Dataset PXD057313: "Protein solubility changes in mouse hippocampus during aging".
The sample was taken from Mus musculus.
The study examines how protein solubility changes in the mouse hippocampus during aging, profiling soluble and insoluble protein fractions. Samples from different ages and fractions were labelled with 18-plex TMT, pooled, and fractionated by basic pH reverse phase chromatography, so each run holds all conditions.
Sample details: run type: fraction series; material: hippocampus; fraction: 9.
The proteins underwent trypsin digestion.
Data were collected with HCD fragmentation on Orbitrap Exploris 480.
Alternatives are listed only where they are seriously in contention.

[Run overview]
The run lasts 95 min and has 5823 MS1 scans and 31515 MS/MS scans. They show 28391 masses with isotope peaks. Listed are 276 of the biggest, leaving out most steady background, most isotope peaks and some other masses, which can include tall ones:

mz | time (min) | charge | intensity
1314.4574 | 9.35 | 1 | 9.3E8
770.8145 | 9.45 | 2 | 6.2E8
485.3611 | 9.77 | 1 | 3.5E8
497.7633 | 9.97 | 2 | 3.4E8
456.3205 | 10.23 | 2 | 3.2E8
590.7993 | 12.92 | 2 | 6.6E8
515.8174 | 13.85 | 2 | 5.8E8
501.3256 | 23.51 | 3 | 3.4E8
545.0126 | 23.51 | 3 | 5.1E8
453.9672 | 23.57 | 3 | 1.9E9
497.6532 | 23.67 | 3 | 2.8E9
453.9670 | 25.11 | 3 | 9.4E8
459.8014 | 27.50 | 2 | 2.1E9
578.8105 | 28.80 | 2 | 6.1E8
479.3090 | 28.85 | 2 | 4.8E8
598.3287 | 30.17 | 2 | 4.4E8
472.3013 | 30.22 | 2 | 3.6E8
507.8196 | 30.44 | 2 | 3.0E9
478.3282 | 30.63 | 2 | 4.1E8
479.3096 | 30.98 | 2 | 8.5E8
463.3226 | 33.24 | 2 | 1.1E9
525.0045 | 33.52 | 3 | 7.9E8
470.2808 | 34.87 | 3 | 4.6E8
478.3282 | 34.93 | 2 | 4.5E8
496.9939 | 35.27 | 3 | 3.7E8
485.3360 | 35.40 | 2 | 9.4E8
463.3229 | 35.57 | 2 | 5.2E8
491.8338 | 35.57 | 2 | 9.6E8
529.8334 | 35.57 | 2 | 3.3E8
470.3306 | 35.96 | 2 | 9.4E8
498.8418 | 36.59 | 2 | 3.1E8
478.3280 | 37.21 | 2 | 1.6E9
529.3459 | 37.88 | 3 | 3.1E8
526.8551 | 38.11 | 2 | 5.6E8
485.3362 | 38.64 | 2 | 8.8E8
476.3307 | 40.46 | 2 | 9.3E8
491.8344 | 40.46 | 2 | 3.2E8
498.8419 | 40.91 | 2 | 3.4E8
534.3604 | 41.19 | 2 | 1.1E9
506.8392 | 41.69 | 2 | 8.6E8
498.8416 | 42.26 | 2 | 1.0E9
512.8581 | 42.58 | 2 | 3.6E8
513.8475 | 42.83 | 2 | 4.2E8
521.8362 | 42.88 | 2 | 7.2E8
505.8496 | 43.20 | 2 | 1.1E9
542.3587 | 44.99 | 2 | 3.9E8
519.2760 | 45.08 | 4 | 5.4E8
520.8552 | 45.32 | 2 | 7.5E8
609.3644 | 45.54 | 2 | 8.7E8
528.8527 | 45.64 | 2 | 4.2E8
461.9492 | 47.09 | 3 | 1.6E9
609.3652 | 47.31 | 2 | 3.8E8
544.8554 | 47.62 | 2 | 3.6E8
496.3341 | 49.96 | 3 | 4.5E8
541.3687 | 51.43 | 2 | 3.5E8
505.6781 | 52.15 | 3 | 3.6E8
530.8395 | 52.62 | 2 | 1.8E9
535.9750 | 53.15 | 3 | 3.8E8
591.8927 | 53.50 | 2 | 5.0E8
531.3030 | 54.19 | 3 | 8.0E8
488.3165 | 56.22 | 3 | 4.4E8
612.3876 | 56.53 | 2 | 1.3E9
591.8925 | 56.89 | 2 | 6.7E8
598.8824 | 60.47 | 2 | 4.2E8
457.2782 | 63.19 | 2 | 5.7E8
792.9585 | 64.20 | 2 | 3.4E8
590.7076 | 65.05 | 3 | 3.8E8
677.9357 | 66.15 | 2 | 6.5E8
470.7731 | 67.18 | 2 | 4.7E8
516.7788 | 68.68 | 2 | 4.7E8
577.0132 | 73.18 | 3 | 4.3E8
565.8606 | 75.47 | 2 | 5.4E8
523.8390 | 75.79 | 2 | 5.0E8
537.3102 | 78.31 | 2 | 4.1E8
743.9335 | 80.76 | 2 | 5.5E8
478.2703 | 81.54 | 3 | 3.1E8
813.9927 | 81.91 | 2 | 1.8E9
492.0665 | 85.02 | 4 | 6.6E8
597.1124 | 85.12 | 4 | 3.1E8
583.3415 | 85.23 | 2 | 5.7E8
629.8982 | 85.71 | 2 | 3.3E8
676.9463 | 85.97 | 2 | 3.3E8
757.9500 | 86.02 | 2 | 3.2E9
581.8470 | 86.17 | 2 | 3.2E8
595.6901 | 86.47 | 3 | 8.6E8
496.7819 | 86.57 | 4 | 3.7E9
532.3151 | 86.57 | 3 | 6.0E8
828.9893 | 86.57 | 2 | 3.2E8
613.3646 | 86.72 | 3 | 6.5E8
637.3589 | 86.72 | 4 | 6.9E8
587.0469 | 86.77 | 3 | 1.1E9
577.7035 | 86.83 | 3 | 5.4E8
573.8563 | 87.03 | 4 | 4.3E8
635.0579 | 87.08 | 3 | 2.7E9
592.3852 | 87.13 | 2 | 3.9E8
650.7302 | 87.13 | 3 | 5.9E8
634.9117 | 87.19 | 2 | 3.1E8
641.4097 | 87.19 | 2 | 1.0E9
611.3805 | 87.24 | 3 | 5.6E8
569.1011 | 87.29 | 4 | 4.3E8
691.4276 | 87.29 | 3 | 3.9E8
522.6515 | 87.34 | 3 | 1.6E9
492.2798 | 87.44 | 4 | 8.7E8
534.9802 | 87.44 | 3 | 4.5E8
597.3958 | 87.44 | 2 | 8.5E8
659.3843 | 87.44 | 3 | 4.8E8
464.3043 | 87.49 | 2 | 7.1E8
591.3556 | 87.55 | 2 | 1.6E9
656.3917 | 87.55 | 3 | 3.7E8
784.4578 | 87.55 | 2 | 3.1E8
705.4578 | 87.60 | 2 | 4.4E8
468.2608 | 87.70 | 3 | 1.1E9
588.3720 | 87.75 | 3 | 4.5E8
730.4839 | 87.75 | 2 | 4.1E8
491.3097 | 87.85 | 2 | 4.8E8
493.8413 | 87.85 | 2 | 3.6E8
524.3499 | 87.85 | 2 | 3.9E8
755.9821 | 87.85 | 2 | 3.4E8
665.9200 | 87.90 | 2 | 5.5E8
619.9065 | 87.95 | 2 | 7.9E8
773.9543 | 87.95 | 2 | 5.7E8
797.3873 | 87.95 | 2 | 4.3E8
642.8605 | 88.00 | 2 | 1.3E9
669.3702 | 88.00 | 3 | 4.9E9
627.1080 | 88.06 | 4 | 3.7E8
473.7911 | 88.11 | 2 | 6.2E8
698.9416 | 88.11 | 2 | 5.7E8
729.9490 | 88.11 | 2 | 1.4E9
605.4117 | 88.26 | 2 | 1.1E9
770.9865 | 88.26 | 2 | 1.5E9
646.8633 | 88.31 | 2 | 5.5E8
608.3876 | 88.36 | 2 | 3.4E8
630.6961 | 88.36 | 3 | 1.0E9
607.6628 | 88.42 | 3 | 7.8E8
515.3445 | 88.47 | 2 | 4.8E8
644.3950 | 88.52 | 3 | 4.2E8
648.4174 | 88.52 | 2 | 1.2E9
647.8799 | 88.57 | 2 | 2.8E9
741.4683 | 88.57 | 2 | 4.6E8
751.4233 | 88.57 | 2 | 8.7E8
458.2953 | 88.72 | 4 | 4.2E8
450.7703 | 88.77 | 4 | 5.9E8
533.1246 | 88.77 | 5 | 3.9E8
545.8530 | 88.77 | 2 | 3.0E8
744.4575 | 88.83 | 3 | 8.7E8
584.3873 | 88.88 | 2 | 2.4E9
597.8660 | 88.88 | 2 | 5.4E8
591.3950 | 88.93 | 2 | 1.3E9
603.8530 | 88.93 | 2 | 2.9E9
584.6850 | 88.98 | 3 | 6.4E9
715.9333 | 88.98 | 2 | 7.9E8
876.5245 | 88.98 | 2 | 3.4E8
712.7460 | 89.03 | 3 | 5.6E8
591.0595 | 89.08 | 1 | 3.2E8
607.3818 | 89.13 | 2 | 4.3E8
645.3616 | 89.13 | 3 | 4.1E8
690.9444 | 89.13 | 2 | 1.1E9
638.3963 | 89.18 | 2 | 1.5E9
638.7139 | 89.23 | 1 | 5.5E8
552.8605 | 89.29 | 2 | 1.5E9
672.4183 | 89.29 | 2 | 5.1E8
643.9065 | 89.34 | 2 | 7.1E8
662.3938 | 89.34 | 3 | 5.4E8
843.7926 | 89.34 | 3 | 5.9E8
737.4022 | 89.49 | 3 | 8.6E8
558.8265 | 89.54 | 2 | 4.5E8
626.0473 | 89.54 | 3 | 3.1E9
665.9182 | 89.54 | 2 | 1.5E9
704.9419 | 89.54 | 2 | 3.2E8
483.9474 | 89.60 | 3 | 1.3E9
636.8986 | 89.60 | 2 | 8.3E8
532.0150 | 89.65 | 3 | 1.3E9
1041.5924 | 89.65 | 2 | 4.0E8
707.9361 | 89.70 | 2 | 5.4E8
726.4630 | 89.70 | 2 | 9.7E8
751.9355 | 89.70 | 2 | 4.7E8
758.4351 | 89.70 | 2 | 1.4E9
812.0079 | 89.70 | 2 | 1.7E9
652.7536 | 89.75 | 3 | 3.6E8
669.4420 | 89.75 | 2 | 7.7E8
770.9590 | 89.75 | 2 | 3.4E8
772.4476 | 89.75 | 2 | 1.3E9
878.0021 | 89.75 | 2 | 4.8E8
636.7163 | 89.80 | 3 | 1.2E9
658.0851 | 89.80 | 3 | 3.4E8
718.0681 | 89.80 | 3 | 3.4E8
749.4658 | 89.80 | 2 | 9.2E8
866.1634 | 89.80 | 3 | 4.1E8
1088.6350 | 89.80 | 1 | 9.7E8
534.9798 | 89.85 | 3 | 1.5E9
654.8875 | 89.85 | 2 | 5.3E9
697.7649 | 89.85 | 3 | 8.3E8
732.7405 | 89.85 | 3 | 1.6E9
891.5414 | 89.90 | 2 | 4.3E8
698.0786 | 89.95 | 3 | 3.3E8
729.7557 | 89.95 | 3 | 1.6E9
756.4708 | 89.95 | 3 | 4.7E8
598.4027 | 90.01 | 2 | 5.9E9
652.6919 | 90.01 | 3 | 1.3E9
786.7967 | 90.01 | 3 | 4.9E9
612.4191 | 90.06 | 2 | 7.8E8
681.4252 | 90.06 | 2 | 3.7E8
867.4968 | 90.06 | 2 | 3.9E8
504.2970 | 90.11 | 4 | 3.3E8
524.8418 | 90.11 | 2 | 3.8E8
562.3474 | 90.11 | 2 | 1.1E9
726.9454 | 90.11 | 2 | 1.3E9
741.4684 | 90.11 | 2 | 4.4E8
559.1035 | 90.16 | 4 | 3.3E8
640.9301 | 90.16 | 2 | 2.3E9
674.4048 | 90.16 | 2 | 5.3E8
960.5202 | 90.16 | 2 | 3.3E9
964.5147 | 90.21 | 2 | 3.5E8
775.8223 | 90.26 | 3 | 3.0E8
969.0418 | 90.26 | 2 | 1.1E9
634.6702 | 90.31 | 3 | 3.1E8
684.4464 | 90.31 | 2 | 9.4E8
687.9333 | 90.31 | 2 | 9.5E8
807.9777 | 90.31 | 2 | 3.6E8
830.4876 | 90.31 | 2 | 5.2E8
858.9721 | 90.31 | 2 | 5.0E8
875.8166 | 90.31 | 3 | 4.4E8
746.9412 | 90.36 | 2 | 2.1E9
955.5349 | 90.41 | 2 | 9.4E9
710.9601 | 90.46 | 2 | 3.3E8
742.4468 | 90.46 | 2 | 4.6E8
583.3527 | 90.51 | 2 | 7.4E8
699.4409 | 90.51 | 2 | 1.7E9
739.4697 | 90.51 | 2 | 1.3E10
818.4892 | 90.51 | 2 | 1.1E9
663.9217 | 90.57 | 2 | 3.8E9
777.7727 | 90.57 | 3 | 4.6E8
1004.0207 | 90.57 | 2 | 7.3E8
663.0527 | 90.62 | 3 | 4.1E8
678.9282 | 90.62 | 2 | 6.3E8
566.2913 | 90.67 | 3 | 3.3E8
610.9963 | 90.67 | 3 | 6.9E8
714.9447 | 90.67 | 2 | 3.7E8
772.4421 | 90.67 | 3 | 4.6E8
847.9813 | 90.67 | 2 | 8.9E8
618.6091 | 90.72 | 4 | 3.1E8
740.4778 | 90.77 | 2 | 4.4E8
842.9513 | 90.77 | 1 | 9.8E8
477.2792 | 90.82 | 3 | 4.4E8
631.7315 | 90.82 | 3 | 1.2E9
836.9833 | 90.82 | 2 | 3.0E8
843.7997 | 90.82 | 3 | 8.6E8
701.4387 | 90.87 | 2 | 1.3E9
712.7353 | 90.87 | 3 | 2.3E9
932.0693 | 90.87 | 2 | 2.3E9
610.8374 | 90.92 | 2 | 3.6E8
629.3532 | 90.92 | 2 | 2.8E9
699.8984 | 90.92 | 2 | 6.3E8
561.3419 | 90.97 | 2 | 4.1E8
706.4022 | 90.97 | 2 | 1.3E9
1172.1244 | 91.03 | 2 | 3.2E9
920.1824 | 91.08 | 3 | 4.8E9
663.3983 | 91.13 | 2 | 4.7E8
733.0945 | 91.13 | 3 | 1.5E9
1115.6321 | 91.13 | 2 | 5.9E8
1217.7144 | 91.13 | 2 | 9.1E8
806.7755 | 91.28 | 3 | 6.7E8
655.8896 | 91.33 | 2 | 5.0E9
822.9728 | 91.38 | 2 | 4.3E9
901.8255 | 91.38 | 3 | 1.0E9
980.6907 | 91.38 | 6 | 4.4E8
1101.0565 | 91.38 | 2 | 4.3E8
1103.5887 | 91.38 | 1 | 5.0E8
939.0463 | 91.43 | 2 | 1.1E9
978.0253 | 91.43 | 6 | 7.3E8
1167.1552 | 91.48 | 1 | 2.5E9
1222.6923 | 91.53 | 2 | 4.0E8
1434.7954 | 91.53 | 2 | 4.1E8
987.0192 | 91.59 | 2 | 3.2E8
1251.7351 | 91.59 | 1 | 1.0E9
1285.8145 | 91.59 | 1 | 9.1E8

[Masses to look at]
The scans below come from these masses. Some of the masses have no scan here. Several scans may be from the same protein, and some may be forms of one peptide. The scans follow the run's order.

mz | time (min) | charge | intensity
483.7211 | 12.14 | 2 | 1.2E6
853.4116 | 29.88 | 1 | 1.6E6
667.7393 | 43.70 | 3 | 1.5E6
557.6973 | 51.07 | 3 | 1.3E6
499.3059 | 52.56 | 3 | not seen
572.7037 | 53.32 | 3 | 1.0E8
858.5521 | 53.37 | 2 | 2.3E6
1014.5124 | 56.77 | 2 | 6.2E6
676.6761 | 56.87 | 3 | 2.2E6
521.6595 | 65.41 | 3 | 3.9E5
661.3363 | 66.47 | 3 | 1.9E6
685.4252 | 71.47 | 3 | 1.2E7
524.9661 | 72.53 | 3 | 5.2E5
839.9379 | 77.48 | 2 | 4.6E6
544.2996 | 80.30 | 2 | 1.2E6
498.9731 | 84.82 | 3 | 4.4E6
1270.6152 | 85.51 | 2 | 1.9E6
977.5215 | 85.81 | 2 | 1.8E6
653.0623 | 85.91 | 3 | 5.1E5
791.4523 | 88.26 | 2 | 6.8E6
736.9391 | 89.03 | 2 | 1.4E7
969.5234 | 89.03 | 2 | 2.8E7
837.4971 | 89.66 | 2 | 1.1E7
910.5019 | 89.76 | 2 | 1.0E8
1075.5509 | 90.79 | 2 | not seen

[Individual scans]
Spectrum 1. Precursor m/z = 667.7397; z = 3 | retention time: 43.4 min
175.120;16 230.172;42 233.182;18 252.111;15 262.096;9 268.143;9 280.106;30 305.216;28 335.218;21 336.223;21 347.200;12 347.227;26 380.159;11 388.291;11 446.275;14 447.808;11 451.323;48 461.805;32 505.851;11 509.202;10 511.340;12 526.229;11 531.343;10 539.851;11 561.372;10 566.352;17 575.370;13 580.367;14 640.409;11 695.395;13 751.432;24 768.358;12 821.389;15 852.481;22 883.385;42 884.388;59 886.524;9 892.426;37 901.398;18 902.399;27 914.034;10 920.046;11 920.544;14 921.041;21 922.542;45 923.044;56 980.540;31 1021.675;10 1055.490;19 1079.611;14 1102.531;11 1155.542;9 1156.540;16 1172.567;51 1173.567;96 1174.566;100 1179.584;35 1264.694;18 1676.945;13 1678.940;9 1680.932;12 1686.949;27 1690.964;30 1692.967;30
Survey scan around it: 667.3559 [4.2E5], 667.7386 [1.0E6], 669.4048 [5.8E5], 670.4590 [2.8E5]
Best match: [TMTpro]-K[TMTpro]GQVGATGNEK[TMTpro]
ID confidence: 99%
Other candidates: none found
Source protein: Myosin light chain kinase, smooth muscle (Mylk, Q6PDN3)
Fragment assignments: 451.323 -> y1; 580.367 -> y2; 751.432 -> y4; 852.481 -> y5; 980.540 -> y7; 1079.611 -> y8; 1264.694 -> y10; 461.805 -> b3(2+); 1021.675 -> b4; 511.340 -> b4(2+); 539.851 -> b5(2+); 575.370 -> b6(2+); 305.216 -> tag ion

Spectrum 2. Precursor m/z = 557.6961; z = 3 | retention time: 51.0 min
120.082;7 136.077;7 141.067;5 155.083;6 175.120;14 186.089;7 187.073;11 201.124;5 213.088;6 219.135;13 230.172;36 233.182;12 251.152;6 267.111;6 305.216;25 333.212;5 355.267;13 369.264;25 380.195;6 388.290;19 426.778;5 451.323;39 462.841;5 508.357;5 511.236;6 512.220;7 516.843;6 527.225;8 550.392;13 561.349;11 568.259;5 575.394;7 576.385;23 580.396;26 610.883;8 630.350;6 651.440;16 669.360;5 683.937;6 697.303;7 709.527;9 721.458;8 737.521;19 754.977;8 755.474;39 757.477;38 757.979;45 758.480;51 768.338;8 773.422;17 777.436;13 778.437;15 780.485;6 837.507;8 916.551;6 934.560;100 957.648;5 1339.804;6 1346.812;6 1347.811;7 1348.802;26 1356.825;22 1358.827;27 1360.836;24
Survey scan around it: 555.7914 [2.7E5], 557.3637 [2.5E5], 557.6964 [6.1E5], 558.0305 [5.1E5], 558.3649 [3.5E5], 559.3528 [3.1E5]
Best match: [TMTpro]-K[TMTpro]PGETVK[TMTpro]
ID confidence: 99%
Other candidates: none found
Source protein: Anti-CEA 79 single chain Fv (Q921A6)
Fragment assignments: 451.323 -> y1; 550.392 -> y2; 651.440 -> y3; 780.485 -> y4; 837.507 -> y5; 934.560 -> y6; 737.521 -> b1; 369.264 -> b1(2+); 561.349 -> b5(2+); 610.883 -> b6(2+); 916.551 -> y6-18; 709.527 -> a1; 305.216 -> tag ion

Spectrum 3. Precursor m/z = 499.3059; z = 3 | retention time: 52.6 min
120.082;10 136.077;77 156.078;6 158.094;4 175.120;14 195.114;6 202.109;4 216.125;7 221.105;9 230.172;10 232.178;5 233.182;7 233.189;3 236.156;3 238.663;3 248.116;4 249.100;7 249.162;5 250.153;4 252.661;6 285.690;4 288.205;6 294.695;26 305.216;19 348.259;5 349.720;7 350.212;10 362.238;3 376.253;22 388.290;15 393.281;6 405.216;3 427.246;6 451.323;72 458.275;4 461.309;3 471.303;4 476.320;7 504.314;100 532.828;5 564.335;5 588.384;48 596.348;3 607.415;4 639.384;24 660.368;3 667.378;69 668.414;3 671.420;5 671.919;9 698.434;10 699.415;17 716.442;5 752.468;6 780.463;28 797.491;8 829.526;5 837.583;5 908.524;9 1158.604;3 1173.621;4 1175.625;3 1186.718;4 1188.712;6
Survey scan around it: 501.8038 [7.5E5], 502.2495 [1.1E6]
Best match: [TMTpro]-AQYLQHK[TMTpro]
ID confidence: 99%
Other candidates: none found
Source protein: High mobility group protein 2-like 1 (Hmgxb4, Q80Y32)
Fragment assignments: 451.323 -> y1; 588.384 -> y2; 294.695 -> y2(2+); 716.442 -> y3; 829.526 -> y4; 376.253 -> b1; 504.314 -> b2; 667.378 -> b3; 780.463 -> b4; 908.524 -> b5; 698.434 -> y3-18; 699.415 -> y3-17; 350.212 -> y3-17(2+); 348.259 -> a1; 476.320 -> a2; 639.384 -> a3; 752.468 -> a4; 405.216 -> internal QYL; 136.077 -> imm(Y); 305.216 -> tag ion

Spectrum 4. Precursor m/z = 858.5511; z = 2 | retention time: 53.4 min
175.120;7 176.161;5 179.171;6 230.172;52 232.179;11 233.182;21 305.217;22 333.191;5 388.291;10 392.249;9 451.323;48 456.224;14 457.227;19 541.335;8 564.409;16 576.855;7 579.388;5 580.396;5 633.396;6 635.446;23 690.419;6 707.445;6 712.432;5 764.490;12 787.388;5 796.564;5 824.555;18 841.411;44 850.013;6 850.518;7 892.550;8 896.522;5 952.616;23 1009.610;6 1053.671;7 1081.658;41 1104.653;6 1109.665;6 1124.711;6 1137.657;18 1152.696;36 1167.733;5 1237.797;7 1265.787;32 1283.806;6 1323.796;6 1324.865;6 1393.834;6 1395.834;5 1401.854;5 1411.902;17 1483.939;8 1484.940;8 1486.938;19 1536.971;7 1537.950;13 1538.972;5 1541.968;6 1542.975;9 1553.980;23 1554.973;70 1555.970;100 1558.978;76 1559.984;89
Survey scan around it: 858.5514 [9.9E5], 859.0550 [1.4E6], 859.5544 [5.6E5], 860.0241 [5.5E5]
Best match: [TMTpro]-SK[TMTpro]QEALK[TMTpro]
ID confidence: 99%
Other candidates: none found
Source protein: Isoform 2 of F-actin-capping protein subunit beta (Capzb, P47757-2) (or a close relative)
Fragment assignments: 451.323 -> y1; 564.409 -> y2; 635.446 -> y3; 764.490 -> y4; 892.550 -> y5; 1324.865 -> y6; 392.249 -> b1; 824.555 -> b2; 952.616 -> b3; 1081.658 -> b4; 541.335 -> b4(2+); 1152.696 -> b5; 576.855 -> b5(2+); 1265.787 -> b6; 633.396 -> b6(2+); 796.564 -> a2; 1053.671 -> a4; 690.419 -> internal K[TMTpro]QE; 305.217 -> tag ion

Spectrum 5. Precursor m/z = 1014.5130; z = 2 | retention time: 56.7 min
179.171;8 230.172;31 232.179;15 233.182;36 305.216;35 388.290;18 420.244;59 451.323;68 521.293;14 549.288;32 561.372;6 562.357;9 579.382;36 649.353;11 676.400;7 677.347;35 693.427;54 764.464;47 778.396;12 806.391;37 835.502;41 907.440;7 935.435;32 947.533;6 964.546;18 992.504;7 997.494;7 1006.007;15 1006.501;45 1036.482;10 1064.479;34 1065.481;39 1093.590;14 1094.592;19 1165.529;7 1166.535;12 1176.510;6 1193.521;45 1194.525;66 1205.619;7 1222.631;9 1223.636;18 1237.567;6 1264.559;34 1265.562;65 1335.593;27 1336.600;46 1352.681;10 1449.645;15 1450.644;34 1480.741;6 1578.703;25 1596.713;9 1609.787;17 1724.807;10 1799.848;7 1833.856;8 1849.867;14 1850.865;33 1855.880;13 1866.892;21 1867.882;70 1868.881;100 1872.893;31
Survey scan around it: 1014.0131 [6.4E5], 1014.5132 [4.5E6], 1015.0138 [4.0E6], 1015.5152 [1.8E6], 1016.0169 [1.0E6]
Best match: [TMTpro]-DEQEEEEAANQK[TMTpro]
ID confidence: 99%
Other candidates: none found
Source protein: Voltage-dependent P/Q-type calcium channel subunit alpha-1A (Cacna1a, P97445)
Fragment assignments: 451.323 -> y1; 579.382 -> y2; 693.427 -> y3; 764.464 -> y4; 835.502 -> y5; 964.546 -> y6; 1093.590 -> y7; 1222.631 -> y8; 420.244 -> b1; 549.288 -> b2; 677.347 -> b3; 806.391 -> b4; 935.435 -> b5; 1064.479 -> b6; 1193.521 -> b7; 1264.559 -> b8; 1335.593 -> b9; 1449.645 -> b10; 561.372 -> y2-18; 562.357 -> y2-17; 676.400 -> y3-17; 521.293 -> a2; 649.353 -> a3; 778.396 -> a4; 907.440 -> a5; 1036.482 -> a6; 1165.529 -> a7; 1006.007 -> p-17(2+); 305.216 -> tag ion; 1065.481 -> b6 isotope; 1094.592 -> y7 isotope; 1194.525 -> b7 isotope

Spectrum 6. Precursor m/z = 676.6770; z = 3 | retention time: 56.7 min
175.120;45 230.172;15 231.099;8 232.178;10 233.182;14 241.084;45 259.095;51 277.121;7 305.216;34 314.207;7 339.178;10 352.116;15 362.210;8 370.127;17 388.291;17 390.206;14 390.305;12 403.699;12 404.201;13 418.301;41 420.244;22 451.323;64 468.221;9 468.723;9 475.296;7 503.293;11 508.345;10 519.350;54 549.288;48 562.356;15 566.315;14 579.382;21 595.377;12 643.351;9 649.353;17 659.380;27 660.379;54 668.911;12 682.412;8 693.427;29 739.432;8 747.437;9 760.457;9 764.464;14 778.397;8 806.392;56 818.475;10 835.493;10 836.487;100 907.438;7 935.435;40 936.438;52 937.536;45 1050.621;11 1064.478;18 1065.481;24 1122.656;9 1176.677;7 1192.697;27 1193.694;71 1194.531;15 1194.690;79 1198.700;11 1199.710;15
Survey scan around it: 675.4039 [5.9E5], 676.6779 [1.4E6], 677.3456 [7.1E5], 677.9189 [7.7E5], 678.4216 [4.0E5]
The same neutral mass as scan 5, at another charge and at about the same time. The peaks in common include scan 5's b2, b4, b5, b6, y1, y2, y3 and y4.
Best match: [TMTpro]-DEQEEEEAANQK[TMTpro]
ID confidence: 99%
Other candidates: none found
Source protein: Voltage-dependent P/Q-type calcium channel subunit alpha-1A (Cacna1a, P97445)
Fragment assignments: 451.323 -> y1; 579.382 -> y2; 693.427 -> y3; 764.464 -> y4; 420.244 -> b1; 549.288 -> b2; 806.392 -> b4; 935.435 -> b5; 1064.478 -> b6; 562.356 -> y2-17; 747.437 -> y4-17; 818.475 -> y5-17; 649.353 -> a3; 778.397 -> a4; 907.438 -> a5; 305.216 -> tag ion; 1065.481 -> b6 isotope

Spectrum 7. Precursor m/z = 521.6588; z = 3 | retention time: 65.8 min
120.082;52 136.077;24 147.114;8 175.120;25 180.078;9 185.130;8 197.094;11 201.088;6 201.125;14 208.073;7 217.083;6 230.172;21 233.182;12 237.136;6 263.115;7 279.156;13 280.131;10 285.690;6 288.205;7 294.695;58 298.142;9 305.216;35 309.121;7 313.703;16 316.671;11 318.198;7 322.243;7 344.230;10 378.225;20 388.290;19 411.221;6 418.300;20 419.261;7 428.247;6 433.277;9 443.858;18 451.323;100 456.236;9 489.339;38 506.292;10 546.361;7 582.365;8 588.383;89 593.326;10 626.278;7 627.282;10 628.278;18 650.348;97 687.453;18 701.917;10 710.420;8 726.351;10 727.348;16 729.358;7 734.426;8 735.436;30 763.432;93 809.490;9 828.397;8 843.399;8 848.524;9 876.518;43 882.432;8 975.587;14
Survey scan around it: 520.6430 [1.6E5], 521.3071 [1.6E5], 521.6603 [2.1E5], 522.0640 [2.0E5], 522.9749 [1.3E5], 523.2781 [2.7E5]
Best match: [TMTpro]-NSSGLIVHK[TMTpro]
ID confidence: 99%
Other candidates: none found
Source protein: Zinc finger protein 62 (Zfp62, Q8C827)
Fragment assignments: 451.323 -> y1; 588.383 -> y2; 294.695 -> y2(2+); 687.453 -> y3; 344.230 -> y3(2+); 419.261 -> b1; 506.292 -> b2; 593.326 -> b3; 650.348 -> b4; 763.432 -> b5; 876.518 -> b6; 975.587 -> b7; 735.436 -> a5; 848.524 -> a6; 237.136 -> internal VH; 305.216 -> tag ion

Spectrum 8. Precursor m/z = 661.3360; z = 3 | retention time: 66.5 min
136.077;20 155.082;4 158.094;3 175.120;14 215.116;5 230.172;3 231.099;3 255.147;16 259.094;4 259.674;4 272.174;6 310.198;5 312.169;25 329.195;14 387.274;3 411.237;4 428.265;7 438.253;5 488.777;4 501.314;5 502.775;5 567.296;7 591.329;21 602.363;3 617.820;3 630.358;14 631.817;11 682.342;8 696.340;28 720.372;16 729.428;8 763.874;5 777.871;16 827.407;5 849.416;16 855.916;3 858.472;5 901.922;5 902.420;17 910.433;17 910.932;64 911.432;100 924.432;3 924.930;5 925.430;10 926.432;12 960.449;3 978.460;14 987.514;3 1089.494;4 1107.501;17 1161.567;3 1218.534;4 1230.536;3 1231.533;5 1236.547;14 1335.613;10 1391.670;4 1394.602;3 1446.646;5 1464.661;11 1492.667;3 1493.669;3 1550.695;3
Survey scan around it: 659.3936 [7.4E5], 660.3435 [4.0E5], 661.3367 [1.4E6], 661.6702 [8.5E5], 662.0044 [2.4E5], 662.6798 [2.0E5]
Best match: [TMTpro]-GREVEEEEEYVGPR
ID confidence: 99%
Other candidates: none found
Source protein: Bystin (Bysl, O54825)
Fragment assignments: 175.120 -> y1; 272.174 -> y2; 329.195 -> y3; 428.265 -> y4; 591.329 -> y5; 720.372 -> y6; 849.416 -> y7; 978.460 -> y8; 1107.501 -> y9; 1236.547 -> y10; 1335.613 -> y11; 1464.661 -> y12; 259.674 -> b2(2+); 438.253 -> b5(2+); 502.775 -> b6(2+); 567.296 -> b7(2+); 631.817 -> b8(2+); 1391.670 -> b9; 696.340 -> b9(2+); 777.871 -> b10(2+); 827.407 -> b11(2+); 855.916 -> b12(2+); 158.094 -> y1-17; 255.147 -> y2-17; 312.169 -> y3-17; 411.237 -> y4-17; 960.449 -> y8-18; 1089.494 -> y9-18; 1218.534 -> y10-18; 1446.646 -> y12-18; 501.314 -> b2-17; 630.358 -> b3-17; 729.428 -> b4-17; 858.472 -> b5-17; 987.514 -> b6-17; 155.082 -> internal GP; 231.099 -> internal EE-28; 259.094 -> internal EE; 136.077 -> imm(Y)

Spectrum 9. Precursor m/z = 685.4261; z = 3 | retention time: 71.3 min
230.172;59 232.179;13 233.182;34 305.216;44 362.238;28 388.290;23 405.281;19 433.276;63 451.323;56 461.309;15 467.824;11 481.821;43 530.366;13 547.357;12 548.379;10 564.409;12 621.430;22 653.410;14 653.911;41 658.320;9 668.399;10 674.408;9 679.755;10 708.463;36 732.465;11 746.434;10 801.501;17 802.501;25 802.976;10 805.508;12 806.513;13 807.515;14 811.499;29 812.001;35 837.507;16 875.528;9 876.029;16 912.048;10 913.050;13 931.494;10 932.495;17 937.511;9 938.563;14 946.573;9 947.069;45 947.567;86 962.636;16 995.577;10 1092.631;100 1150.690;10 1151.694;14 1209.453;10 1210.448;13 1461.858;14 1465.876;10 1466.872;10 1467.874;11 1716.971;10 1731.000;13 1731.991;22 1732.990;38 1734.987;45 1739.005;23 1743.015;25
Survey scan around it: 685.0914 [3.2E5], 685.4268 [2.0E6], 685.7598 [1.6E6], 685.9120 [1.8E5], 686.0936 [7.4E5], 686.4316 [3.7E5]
Best match: [TMTpro]-GAPK[TMTpro]PGTESGLK[TMTpro]
ID confidence: 99%
Other candidates: none found
Source protein: Leucine zipper protein 1 (Luzp1, Q8R4U7)
Fragment assignments: 451.323 -> y1; 564.409 -> y2; 621.430 -> y3; 708.463 -> y4; 837.507 -> y5; 938.563 -> y6; 995.577 -> y7; 1092.631 -> y8; 811.499 -> y10(2+); 362.238 -> b1; 433.276 -> b2; 962.636 -> b4; 481.821 -> b4(2+); 405.281 -> a2; 679.755 -> p-17(3+); 305.216 -> tag ion; 812.001 -> y10(2+) isotope

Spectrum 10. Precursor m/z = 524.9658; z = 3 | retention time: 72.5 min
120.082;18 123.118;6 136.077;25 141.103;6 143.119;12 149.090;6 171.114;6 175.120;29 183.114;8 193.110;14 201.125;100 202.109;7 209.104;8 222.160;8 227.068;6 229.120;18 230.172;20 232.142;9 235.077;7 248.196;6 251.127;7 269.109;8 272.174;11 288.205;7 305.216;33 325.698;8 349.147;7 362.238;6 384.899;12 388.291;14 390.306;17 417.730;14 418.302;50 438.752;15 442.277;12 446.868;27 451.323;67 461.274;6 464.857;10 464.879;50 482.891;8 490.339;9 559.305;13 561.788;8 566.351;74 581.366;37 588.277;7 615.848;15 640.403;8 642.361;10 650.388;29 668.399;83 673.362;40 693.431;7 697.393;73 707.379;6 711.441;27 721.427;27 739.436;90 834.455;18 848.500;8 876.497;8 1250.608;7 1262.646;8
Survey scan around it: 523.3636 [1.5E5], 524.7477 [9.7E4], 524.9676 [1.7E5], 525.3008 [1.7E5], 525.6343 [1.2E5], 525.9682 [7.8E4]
Best match: [TMTpro]-IYSAHMDK[TMTpro]
ID confidence: 99%
Other candidates: none found
Source protein: Low-density lipoprotein receptor-related protein 8 (Lrp8, Q924X6)
Fragment assignments: 451.323 -> y1; 566.351 -> y2; 697.393 -> y3; 834.455 -> y4; 417.730 -> y4(2+); 418.302 -> b1; 581.366 -> b2; 668.399 -> b3; 739.436 -> b4; 876.497 -> b5; 438.752 -> b5(2+); 561.788 -> b7(2+); 650.388 -> b3-18; 721.427 -> b4-18; 390.306 -> a1; 640.403 -> a3; 711.441 -> a4; 848.500 -> a5; 209.104 -> internal AH; 269.109 -> internal HM; 136.077 -> imm(Y); 305.216 -> tag ion

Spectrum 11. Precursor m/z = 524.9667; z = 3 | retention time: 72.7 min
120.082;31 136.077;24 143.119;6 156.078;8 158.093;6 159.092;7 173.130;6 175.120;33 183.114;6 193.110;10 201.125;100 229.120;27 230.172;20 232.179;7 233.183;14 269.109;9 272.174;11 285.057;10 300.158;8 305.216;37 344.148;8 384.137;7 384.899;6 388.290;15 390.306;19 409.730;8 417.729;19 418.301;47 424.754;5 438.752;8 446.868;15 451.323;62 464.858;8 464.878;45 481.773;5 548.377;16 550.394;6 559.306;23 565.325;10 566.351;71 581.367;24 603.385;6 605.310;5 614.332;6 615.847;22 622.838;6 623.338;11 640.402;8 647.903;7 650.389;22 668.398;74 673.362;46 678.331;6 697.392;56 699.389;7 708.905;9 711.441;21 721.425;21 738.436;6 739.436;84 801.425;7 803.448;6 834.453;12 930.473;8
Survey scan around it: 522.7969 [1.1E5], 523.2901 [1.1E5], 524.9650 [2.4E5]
The same precursor as scan 10 and at about the same time. Shared peaks include that scan's b3, b4, b5(2+), y1, y2, y3, y4 and y4(2+).
Best match: [TMTpro]-IYSAHMDK[TMTpro]
ID confidence: 99%
Other candidates: none found
Source protein: Low-density lipoprotein receptor-related protein 8 (Lrp8, Q924X6)
Fragment assignments: 451.323 -> y1; 566.351 -> y2; 697.392 -> y3; 834.453 -> y4; 417.729 -> y4(2+); 418.301 -> b1; 581.367 -> b2; 668.398 -> b3; 739.436 -> b4; 438.752 -> b5(2+); 650.389 -> b3-18; 721.425 -> b4-18; 390.306 -> a1; 640.402 -> a3; 711.441 -> a4; 269.109 -> internal HM; 384.137 -> internal HMD; 136.077 -> imm(Y); 305.216 -> tag ion

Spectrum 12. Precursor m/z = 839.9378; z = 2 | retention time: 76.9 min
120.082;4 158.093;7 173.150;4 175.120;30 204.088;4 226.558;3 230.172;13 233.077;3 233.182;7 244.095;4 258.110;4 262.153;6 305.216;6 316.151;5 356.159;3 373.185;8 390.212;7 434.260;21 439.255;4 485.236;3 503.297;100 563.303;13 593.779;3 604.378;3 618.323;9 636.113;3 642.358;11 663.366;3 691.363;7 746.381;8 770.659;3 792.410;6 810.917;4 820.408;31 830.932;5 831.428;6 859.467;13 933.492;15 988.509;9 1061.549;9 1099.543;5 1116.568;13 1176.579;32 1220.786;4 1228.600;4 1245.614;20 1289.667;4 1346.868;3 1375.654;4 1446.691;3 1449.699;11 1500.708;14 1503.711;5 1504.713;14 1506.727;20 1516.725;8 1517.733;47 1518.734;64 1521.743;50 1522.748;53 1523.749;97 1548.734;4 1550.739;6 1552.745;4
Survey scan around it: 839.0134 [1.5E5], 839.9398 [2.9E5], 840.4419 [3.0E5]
Best match: [TMTpro]-EEQELQDIQSR
ID confidence: 99%
Other candidates: none found
Source protein: Neuronal membrane glycoprotein M6-b (Gpm6b, P35803)
Fragment assignments: 175.120 -> y1; 262.153 -> y2; 390.212 -> y3; 503.297 -> y4; 618.323 -> y5; 746.381 -> y6; 859.467 -> y7; 988.509 -> y8; 1116.568 -> y9; 1245.614 -> y10; 434.260 -> b1; 563.303 -> b2; 691.363 -> b3; 820.408 -> b4; 933.492 -> b5; 1061.549 -> b6; 1176.579 -> b7; 1289.667 -> b8; 158.093 -> y1-17; 373.185 -> y3-17; 1099.543 -> y9-17; 663.366 -> a3; 792.410 -> a4; 830.932 -> p-18(2+); 831.428 -> p-17(2+); 244.095 -> internal QD; 258.110 -> internal EQ; 485.236 -> internal QDIQ; 305.216 -> tag ion

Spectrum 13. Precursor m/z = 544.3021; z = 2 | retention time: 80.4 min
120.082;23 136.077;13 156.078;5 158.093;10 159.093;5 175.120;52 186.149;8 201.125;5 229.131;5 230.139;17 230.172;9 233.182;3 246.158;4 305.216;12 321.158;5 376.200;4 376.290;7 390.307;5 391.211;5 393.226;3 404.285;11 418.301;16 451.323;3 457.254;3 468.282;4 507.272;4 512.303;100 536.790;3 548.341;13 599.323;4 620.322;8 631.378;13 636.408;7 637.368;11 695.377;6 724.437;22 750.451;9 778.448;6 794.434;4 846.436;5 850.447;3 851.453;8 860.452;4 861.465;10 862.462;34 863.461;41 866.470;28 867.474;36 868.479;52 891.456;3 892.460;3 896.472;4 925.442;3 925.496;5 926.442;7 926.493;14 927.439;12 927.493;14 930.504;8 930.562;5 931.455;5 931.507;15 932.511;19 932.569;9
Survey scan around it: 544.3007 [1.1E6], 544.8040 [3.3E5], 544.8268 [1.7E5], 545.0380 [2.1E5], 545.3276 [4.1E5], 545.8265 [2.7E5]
Best match: [TMTpro]-VSGM[Oxidation]FAR
ID confidence: 98%
Other candidates: none found
Source protein: Vesicular inhibitory amino acid transporter (Slc32a1, O35633)
Fragment assignments: 175.120 -> y1; 246.158 -> y2; 393.226 -> y3; 404.285 -> b1; 548.341 -> b3; 695.377 -> b4; 158.093 -> y1-17; 229.131 -> y2-17; 376.200 -> y3-17; 620.322 -> y6-64; 631.378 -> b4-64; 778.448 -> b5-64; 376.290 -> a1; 512.303 -> p-64(2+); 120.082 -> imm(F); 305.216 -> tag ion

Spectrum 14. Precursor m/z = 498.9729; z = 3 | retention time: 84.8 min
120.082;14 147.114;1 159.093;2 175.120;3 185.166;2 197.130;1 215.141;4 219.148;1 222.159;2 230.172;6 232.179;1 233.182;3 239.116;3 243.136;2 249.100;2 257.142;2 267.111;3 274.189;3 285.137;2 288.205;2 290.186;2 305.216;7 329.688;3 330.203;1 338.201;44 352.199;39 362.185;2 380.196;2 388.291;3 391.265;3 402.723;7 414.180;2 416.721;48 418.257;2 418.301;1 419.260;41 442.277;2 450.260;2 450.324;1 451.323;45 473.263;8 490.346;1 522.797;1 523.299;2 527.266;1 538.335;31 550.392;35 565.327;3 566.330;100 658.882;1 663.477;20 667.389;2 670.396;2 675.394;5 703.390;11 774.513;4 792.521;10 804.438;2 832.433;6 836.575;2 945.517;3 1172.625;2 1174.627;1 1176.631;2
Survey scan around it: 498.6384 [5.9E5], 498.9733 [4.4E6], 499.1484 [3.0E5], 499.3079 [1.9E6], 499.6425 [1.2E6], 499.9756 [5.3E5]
Best match: [TMTpro]-NFHELVK[TMTpro]
ID confidence: 99%
Other candidates: none found
Source protein: DNA repair protein RAD50 (Rad50, P70388)
Fragment assignments: 451.323 -> y1; 550.392 -> y2; 663.477 -> y3; 792.521 -> y4; 419.260 -> b1; 566.330 -> b2; 703.390 -> b3; 352.199 -> b3(2+); 832.433 -> b4; 416.721 -> b4(2+); 945.517 -> b5; 473.263 -> b5(2+); 522.797 -> b6(2+); 774.513 -> y4-18; 391.265 -> a1; 538.335 -> a2; 675.394 -> a3; 804.438 -> a4; 215.141 -> internal EL-28; 239.116 -> internal HE-28; 243.136 -> internal EL; 249.100 -> internal HE-18; 257.142 -> internal FH-28; 267.111 -> internal HE; 285.137 -> internal FH; 362.185 -> internal HEL-18; 380.196 -> internal HEL; 414.180 -> internal FHE; 527.266 -> internal FHEL; 120.082 -> imm(F); 305.216 -> tag ion; 523.299 -> b6(2+) isotope

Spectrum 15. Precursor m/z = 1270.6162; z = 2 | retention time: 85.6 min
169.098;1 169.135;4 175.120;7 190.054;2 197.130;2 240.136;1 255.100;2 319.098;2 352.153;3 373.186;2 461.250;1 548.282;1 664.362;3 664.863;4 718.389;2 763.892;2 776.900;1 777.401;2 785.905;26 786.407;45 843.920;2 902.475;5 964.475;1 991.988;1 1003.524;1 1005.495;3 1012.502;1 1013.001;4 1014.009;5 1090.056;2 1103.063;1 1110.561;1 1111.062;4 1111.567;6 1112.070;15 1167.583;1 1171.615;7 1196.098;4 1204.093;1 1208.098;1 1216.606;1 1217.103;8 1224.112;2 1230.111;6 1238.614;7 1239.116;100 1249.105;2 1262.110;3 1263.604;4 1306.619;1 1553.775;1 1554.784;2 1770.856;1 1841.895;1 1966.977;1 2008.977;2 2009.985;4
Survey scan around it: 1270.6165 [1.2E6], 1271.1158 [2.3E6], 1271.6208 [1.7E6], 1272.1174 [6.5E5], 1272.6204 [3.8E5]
Best match: [Acetyl]-M[Oxidation]EPVPAATDGGERPATPSGLSASQR
ID confidence: 90%
Other candidates: none found
Source protein: Guided entry of tail-anchored proteins factor CAMLG (Camlg, P49070)
Fragment assignments: 175.120 -> y1; 461.250 -> y4; 548.282 -> y5; 718.389 -> y7; 902.475 -> y9; 1003.524 -> y10; 1171.615 -> y12; 664.362 -> y13(2+); 785.905 -> y16(2+); 1111.567 -> y23(2+); 190.054 -> b1; 319.098 -> b2; 373.186 -> y3-17; 1553.775 -> y16-17; 776.900 -> y16-18(2+); 2008.977 -> y21-17; 1103.063 -> y23-17(2+); 1167.583 -> y24-17(2+); 255.100 -> b2-64; 352.153 -> b3-64; 1238.614 -> p-64(2+); 1262.110 -> p-17(2+); 240.136 -> internal PAA; 664.863 -> y13(2+) isotope; 786.407 -> y16(2+) isotope; 1112.070 -> y23(2+) isotope; 1554.784 -> y16-17 isotope

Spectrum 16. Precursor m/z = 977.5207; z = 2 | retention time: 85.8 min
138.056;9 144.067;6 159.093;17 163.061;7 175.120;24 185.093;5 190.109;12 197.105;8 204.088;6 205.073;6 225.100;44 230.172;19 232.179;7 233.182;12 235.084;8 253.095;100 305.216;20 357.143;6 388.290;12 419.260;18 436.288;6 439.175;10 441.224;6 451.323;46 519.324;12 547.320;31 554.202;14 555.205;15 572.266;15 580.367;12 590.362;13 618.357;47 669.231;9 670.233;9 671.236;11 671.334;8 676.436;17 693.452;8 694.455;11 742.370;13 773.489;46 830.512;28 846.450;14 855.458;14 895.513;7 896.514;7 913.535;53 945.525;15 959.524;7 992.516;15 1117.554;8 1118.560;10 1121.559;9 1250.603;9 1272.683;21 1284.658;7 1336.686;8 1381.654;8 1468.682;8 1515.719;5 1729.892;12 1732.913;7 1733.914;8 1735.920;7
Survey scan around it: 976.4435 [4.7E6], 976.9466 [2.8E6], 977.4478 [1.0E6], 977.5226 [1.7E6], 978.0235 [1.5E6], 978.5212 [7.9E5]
Best match: [TMTpro]-NQAPMM[Oxidation]MGPPQK[TMTpro]
ID confidence: 50%
Other candidates: [TMTpro]-NQAPMMM[Oxidation]GPPQK[TMTpro] 45%
Source protein: Diacylglycerol kinase gamma (Dgkg, Q91WG7)
Fragment assignments (first sequence): 451.323 -> y1; 676.436 -> y3; 773.489 -> y4; 830.512 -> y5; 1336.686 -> y9; 419.260 -> b1; 547.320 -> b2; 618.357 -> b3; 846.450 -> b5; 1272.683 -> y9-64; 1117.554 -> b8-64; 519.324 -> a2; 590.362 -> a3; 945.525 -> p-64(2+); 305.216 -> tag ion; 1118.560 -> b8-64 isotope

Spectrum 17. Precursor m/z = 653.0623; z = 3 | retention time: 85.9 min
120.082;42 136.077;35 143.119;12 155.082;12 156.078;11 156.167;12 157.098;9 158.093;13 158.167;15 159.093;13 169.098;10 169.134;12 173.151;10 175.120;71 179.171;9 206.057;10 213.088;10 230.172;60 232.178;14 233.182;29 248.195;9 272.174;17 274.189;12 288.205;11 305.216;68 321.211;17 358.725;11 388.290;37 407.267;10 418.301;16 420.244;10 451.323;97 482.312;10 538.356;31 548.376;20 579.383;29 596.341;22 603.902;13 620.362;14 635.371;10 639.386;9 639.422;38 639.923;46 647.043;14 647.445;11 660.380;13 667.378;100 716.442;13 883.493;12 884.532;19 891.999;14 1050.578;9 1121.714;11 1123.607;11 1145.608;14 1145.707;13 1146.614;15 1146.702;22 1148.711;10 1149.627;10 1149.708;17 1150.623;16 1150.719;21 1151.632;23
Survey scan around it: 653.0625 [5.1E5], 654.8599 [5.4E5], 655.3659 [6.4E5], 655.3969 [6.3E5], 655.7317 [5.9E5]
Best match: [TMTpro]-YQAPPIVPAHQK[TMTpro]
ID confidence: 95%
Other candidates: none found
Source protein: ATPase family, AAA domain containing 2B (Atad2b, E9Q166)
Fragment assignments: 451.323 -> y1; 579.383 -> y2; 716.442 -> y3; 358.725 -> y3(2+); 884.532 -> y5; 596.341 -> b2; 667.378 -> b3; 639.386 -> a3; 407.267 -> internal PPIV; 136.077 -> imm(Y); 305.216 -> tag ion

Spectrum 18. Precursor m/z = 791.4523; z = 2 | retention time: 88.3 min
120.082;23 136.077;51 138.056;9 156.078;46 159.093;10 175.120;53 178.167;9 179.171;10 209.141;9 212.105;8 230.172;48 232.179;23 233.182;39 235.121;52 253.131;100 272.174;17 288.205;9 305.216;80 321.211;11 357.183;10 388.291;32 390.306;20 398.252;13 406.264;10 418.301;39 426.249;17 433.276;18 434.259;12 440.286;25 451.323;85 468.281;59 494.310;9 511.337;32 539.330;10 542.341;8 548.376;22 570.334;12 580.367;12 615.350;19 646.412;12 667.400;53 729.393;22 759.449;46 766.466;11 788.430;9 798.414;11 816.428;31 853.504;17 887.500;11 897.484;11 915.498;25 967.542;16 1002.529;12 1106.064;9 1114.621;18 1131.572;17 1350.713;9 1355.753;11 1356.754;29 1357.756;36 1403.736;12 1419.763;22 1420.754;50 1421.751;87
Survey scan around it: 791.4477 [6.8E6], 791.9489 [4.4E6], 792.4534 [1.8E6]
Best match: [TMTpro]-YFNSVSEK[TMTpro]
ID confidence: 90%
Other candidates: none found
Source protein: Laminin subunit alpha-1 (Lama1, P19137)
Fragment assignments: 451.323 -> y1; 580.367 -> y2; 667.400 -> y3; 766.466 -> y4; 853.504 -> y5; 967.542 -> y6; 1114.621 -> y7; 468.281 -> b1; 615.350 -> b2; 729.393 -> b3; 816.428 -> b4; 915.498 -> b5; 1002.529 -> b6; 1131.572 -> b7; 798.414 -> b4-18; 897.484 -> b5-18; 440.286 -> a1; 788.430 -> a4; 887.500 -> a5; 120.082 -> imm(F); 136.077 -> imm(Y); 305.216 -> tag ion

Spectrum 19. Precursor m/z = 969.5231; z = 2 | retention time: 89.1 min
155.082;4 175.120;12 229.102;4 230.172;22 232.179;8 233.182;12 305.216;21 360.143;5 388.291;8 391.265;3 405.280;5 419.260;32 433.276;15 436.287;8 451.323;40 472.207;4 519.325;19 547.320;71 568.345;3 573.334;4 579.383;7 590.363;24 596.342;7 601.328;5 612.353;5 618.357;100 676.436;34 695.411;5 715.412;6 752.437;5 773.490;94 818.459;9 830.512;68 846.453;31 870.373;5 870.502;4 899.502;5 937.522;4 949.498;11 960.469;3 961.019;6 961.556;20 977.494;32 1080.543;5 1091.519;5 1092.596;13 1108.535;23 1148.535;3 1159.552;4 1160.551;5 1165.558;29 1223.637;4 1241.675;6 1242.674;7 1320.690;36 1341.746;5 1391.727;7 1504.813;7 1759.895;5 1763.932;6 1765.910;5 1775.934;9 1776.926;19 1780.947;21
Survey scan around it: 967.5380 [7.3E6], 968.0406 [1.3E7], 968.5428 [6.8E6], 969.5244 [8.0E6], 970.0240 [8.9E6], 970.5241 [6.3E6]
Best match: [TMTpro]-NQAPMMMGPPQK[TMTpro]
ID confidence: 99%
Other candidates: none found
Source protein: Diacylglycerol kinase gamma (Dgkg, Q91WG7)
Fragment assignments: 451.323 -> y1; 579.383 -> y2; 676.436 -> y3; 773.490 -> y4; 830.512 -> y5; 961.556 -> y6; 1092.596 -> y7; 1223.637 -> y8; 1320.690 -> y9; 1391.727 -> y10; 419.260 -> b1; 547.320 -> b2; 618.357 -> b3; 715.412 -> b4; 846.453 -> b5; 977.494 -> b6; 1108.535 -> b7; 1165.558 -> b8; 601.328 -> b3-17; 960.469 -> b6-17; 1091.519 -> b7-17; 1148.535 -> b8-17; 391.265 -> a1; 519.325 -> a2; 590.363 -> a3; 818.459 -> a5; 949.498 -> a6; 1080.543 -> a7; 961.019 -> p-17(2+); 155.082 -> internal GP; 229.102 -> internal PM; 360.143 -> internal PMM; 305.216 -> tag ion

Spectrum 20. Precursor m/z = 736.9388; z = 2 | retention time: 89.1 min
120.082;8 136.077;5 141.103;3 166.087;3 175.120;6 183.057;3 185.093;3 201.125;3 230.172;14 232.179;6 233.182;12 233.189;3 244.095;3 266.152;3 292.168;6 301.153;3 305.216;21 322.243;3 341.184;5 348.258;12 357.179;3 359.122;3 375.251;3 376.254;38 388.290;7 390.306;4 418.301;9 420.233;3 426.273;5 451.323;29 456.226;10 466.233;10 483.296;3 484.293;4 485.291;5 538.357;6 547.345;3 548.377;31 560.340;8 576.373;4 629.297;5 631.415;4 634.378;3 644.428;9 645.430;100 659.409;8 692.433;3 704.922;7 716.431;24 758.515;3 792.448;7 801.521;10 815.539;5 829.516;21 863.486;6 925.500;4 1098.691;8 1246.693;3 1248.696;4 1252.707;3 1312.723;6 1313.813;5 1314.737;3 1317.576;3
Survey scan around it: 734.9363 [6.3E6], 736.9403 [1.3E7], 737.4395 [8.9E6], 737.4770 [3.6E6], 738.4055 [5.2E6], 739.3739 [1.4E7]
Best match: [TMTpro]-IESFGSPK[TMTpro]
ID confidence: 99%
Other candidates: none found
Source protein: E3 SUMO-protein ligase RanBP2 (Ranbp2, Q9ERU9)
Fragment assignments: 451.323 -> y1; 548.377 -> y2; 692.433 -> y4; 418.301 -> b1; 547.345 -> b2; 634.378 -> b3; 925.500 -> b6; 390.306 -> a1; 120.082 -> imm(F); 305.216 -> tag ion

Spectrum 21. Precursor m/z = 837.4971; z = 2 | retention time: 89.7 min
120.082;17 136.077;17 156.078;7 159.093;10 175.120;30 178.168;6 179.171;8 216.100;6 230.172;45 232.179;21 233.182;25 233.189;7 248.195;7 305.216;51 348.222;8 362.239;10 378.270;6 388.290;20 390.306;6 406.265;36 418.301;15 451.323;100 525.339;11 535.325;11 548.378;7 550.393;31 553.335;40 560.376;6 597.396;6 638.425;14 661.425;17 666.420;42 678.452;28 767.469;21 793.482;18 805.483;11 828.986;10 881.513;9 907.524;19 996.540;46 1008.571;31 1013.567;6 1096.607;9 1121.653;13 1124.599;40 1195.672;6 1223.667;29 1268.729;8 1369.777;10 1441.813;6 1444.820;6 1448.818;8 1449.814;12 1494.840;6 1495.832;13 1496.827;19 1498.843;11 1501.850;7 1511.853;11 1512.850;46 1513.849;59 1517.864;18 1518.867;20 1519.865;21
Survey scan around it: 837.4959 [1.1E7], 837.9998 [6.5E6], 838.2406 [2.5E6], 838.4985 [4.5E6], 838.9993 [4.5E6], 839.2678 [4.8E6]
Best match: [TMTpro]-TFLTNDQVK[TMTpro]
ID confidence: 99%
Other candidates: none found
Source protein: E3 SUMO-protein ligase RanBP2 (Ranbp2, Q9ERU9)
Fragment assignments: 451.323 -> y1; 550.393 -> y2; 678.452 -> y3; 793.482 -> y4; 907.524 -> y5; 1008.571 -> y6; 1121.653 -> y7; 1268.729 -> y8; 406.265 -> b1; 553.335 -> b2; 666.420 -> b3; 767.469 -> b4; 881.513 -> b5; 996.540 -> b6; 1124.599 -> b7; 1223.667 -> b8; 661.425 -> y3-17; 535.325 -> b2-18; 378.270 -> a1; 525.339 -> a2; 638.425 -> a3; 1096.607 -> a7; 1195.672 -> a8; 828.986 -> p-17(2+); 216.100 -> internal TN; 120.082 -> imm(F); 305.216 -> tag ion

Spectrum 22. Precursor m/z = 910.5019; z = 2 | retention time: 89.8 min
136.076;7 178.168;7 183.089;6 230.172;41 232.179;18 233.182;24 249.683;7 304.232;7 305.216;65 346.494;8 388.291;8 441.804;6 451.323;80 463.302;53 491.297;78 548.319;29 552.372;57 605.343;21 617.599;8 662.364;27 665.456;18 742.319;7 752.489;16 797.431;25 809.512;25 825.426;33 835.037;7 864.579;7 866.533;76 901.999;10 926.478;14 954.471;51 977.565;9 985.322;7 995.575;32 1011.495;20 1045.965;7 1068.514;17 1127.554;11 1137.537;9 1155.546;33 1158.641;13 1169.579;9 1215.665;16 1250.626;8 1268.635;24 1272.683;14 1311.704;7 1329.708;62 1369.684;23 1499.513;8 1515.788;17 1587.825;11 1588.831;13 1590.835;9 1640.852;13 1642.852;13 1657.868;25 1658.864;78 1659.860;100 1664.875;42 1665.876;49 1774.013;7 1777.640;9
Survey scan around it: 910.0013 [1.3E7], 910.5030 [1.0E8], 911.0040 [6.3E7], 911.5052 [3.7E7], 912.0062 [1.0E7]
Best match: [TMTpro]-WGGGYEGGSLTK[TMTpro]
ID confidence: 99%
Other candidates: none found
Source protein: Diacylglycerol kinase gamma (Dgkg, Q91WG7)
Fragment assignments: 451.323 -> y1; 552.372 -> y2; 665.456 -> y3; 752.489 -> y4; 809.512 -> y5; 866.533 -> y6; 995.575 -> y7; 1158.641 -> y8; 1215.665 -> y9; 1272.683 -> y10; 1329.708 -> y11; 491.297 -> b1; 548.319 -> b2; 605.343 -> b3; 662.364 -> b4; 825.426 -> b5; 954.471 -> b6; 1011.495 -> b7; 1068.514 -> b8; 1155.546 -> b9; 1268.635 -> b10; 1369.684 -> b11; 977.565 -> y7-18; 1311.704 -> y11-18; 1137.537 -> b9-18; 1250.626 -> b10-18; 463.302 -> a1; 797.431 -> a5; 926.478 -> a6; 1127.554 -> a9; 136.076 -> imm(Y); 305.216 -> tag ion

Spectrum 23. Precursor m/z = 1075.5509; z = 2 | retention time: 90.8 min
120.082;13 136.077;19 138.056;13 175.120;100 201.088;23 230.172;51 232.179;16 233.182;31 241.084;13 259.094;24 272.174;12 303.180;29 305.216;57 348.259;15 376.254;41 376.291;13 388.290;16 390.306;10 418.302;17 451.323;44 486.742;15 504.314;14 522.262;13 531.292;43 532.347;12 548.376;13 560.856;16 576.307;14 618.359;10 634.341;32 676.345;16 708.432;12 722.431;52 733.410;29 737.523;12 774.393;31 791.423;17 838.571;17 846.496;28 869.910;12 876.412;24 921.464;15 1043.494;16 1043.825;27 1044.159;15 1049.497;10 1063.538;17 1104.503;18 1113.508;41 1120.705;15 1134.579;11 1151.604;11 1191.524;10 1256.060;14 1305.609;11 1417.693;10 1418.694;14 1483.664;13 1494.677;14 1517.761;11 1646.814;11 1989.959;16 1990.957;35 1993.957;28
Best match: [TMTpro]-AEEVILAEDETDVEQR
ID confidence: 99%
Other candidates: none found
Source protein: Voltage-dependent P/Q-type calcium channel subunit alpha-1A (Cacna1a, P97445)
Fragment assignments: 175.120 -> y1; 303.180 -> y2; 531.292 -> y4; 876.412 -> y7; 1191.524 -> y10; 1417.693 -> y12; 376.254 -> b1; 634.341 -> b3; 733.410 -> b4; 846.496 -> b5; 348.259 -> a1; 305.216 -> tag ion; 1418.694 -> y12 isotope

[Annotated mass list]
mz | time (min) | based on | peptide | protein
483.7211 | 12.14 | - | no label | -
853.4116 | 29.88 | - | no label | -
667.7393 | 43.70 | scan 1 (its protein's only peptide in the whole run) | [TMTpro]-K[TMTpro]GQVGATGNEK[TMTpro] | Mylk (rests on one peptide)
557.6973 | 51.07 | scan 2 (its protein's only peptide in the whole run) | [TMTpro]-K[TMTpro]PGETVK[TMTpro] | Anti-CEA 79 single chain Fv (Q921A6) (rests on one peptide)
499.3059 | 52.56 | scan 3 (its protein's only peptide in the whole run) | [TMTpro]-AQYLQHK[TMTpro] | Hmgxb4 (rests on one peptide)
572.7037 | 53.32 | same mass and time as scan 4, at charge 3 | [TMTpro]-SK[TMTpro]QEALK[TMTpro] | Capzb (or a close relative)
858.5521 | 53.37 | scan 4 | [TMTpro]-SK[TMTpro]QEALK[TMTpro] | Capzb (or a close relative)
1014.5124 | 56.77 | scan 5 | [TMTpro]-DEQEEEEAANQK[TMTpro] | Cacna1a
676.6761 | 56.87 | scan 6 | [TMTpro]-DEQEEEEAANQK[TMTpro] | Cacna1a
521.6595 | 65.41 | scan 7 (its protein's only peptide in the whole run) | [TMTpro]-NSSGLIVHK[TMTpro] | Zfp62 (rests on one peptide)
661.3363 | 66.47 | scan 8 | [TMTpro]-GREVEEEEEYVGPR | Bysl
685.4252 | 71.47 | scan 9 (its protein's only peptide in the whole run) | [TMTpro]-GAPK[TMTpro]PGTESGLK[TMTpro] | Luzp1 (rests on one peptide)
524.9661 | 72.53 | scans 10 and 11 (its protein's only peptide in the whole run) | [TMTpro]-IYSAHMDK[TMTpro] | Lrp8 (rests on one peptide)
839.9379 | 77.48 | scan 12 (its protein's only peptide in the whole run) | [TMTpro]-EEQELQDIQSR | Gpm6b (rests on one peptide)
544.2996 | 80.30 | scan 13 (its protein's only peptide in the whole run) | [TMTpro]-VSGM[Oxidation]FAR | Slc32a1 (rests on one peptide)
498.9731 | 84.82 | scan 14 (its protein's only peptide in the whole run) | [TMTpro]-NFHELVK[TMTpro] | Rad50 (rests on one peptide)
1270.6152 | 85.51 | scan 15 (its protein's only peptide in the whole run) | [Acetyl]-M[Oxidation]EPVPAATDGGERPATPSGLSASQR | Camlg (rests on one peptide)
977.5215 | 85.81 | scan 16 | [TMTpro]-NQAPMM[Oxidation]MGPPQK[TMTpro] (site uncertain) | Dgkg
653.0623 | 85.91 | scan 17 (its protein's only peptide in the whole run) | [TMTpro]-YQAPPIVPAHQK[TMTpro] | Atad2b (rests on one peptide)
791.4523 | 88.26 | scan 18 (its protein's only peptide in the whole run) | [TMTpro]-YFNSVSEK[TMTpro] | Lama1 (rests on one peptide)
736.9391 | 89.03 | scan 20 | [TMTpro]-IESFGSPK[TMTpro] | Ranbp2
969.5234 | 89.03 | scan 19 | [TMTpro]-NQAPMMMGPPQK[TMTpro] | Dgkg
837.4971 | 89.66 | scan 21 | [TMTpro]-TFLTNDQVK[TMTpro] | Ranbp2
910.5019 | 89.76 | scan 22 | [TMTpro]-WGGGYEGGSLTK[TMTpro] | Dgkg
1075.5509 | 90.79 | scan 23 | [TMTpro]-AEEVILAEDETDVEQR | Cacna1a

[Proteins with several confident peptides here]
- Scans 5, 6 and 23: 2 peptides of Voltage-dependent P/Q-type calcium channel subunit alpha-1A (Cacna1a, P97445). These scans cover residues 401-416 and 728-739 of its 2368 residues.
- Scans 16, 19 and 22: 2 peptides of Diacylglycerol kinase gamma (Dgkg, Q91WG7). These scans cover residues 528-539 and 763-774 of its 788 residues.
- Scans 20 and 21: 2 peptides of E3 SUMO-protein ligase RanBP2 (Ranbp2, Q9ERU9). These scans cover residues 2019-2027 and 3031-3038 of its 3053 residues.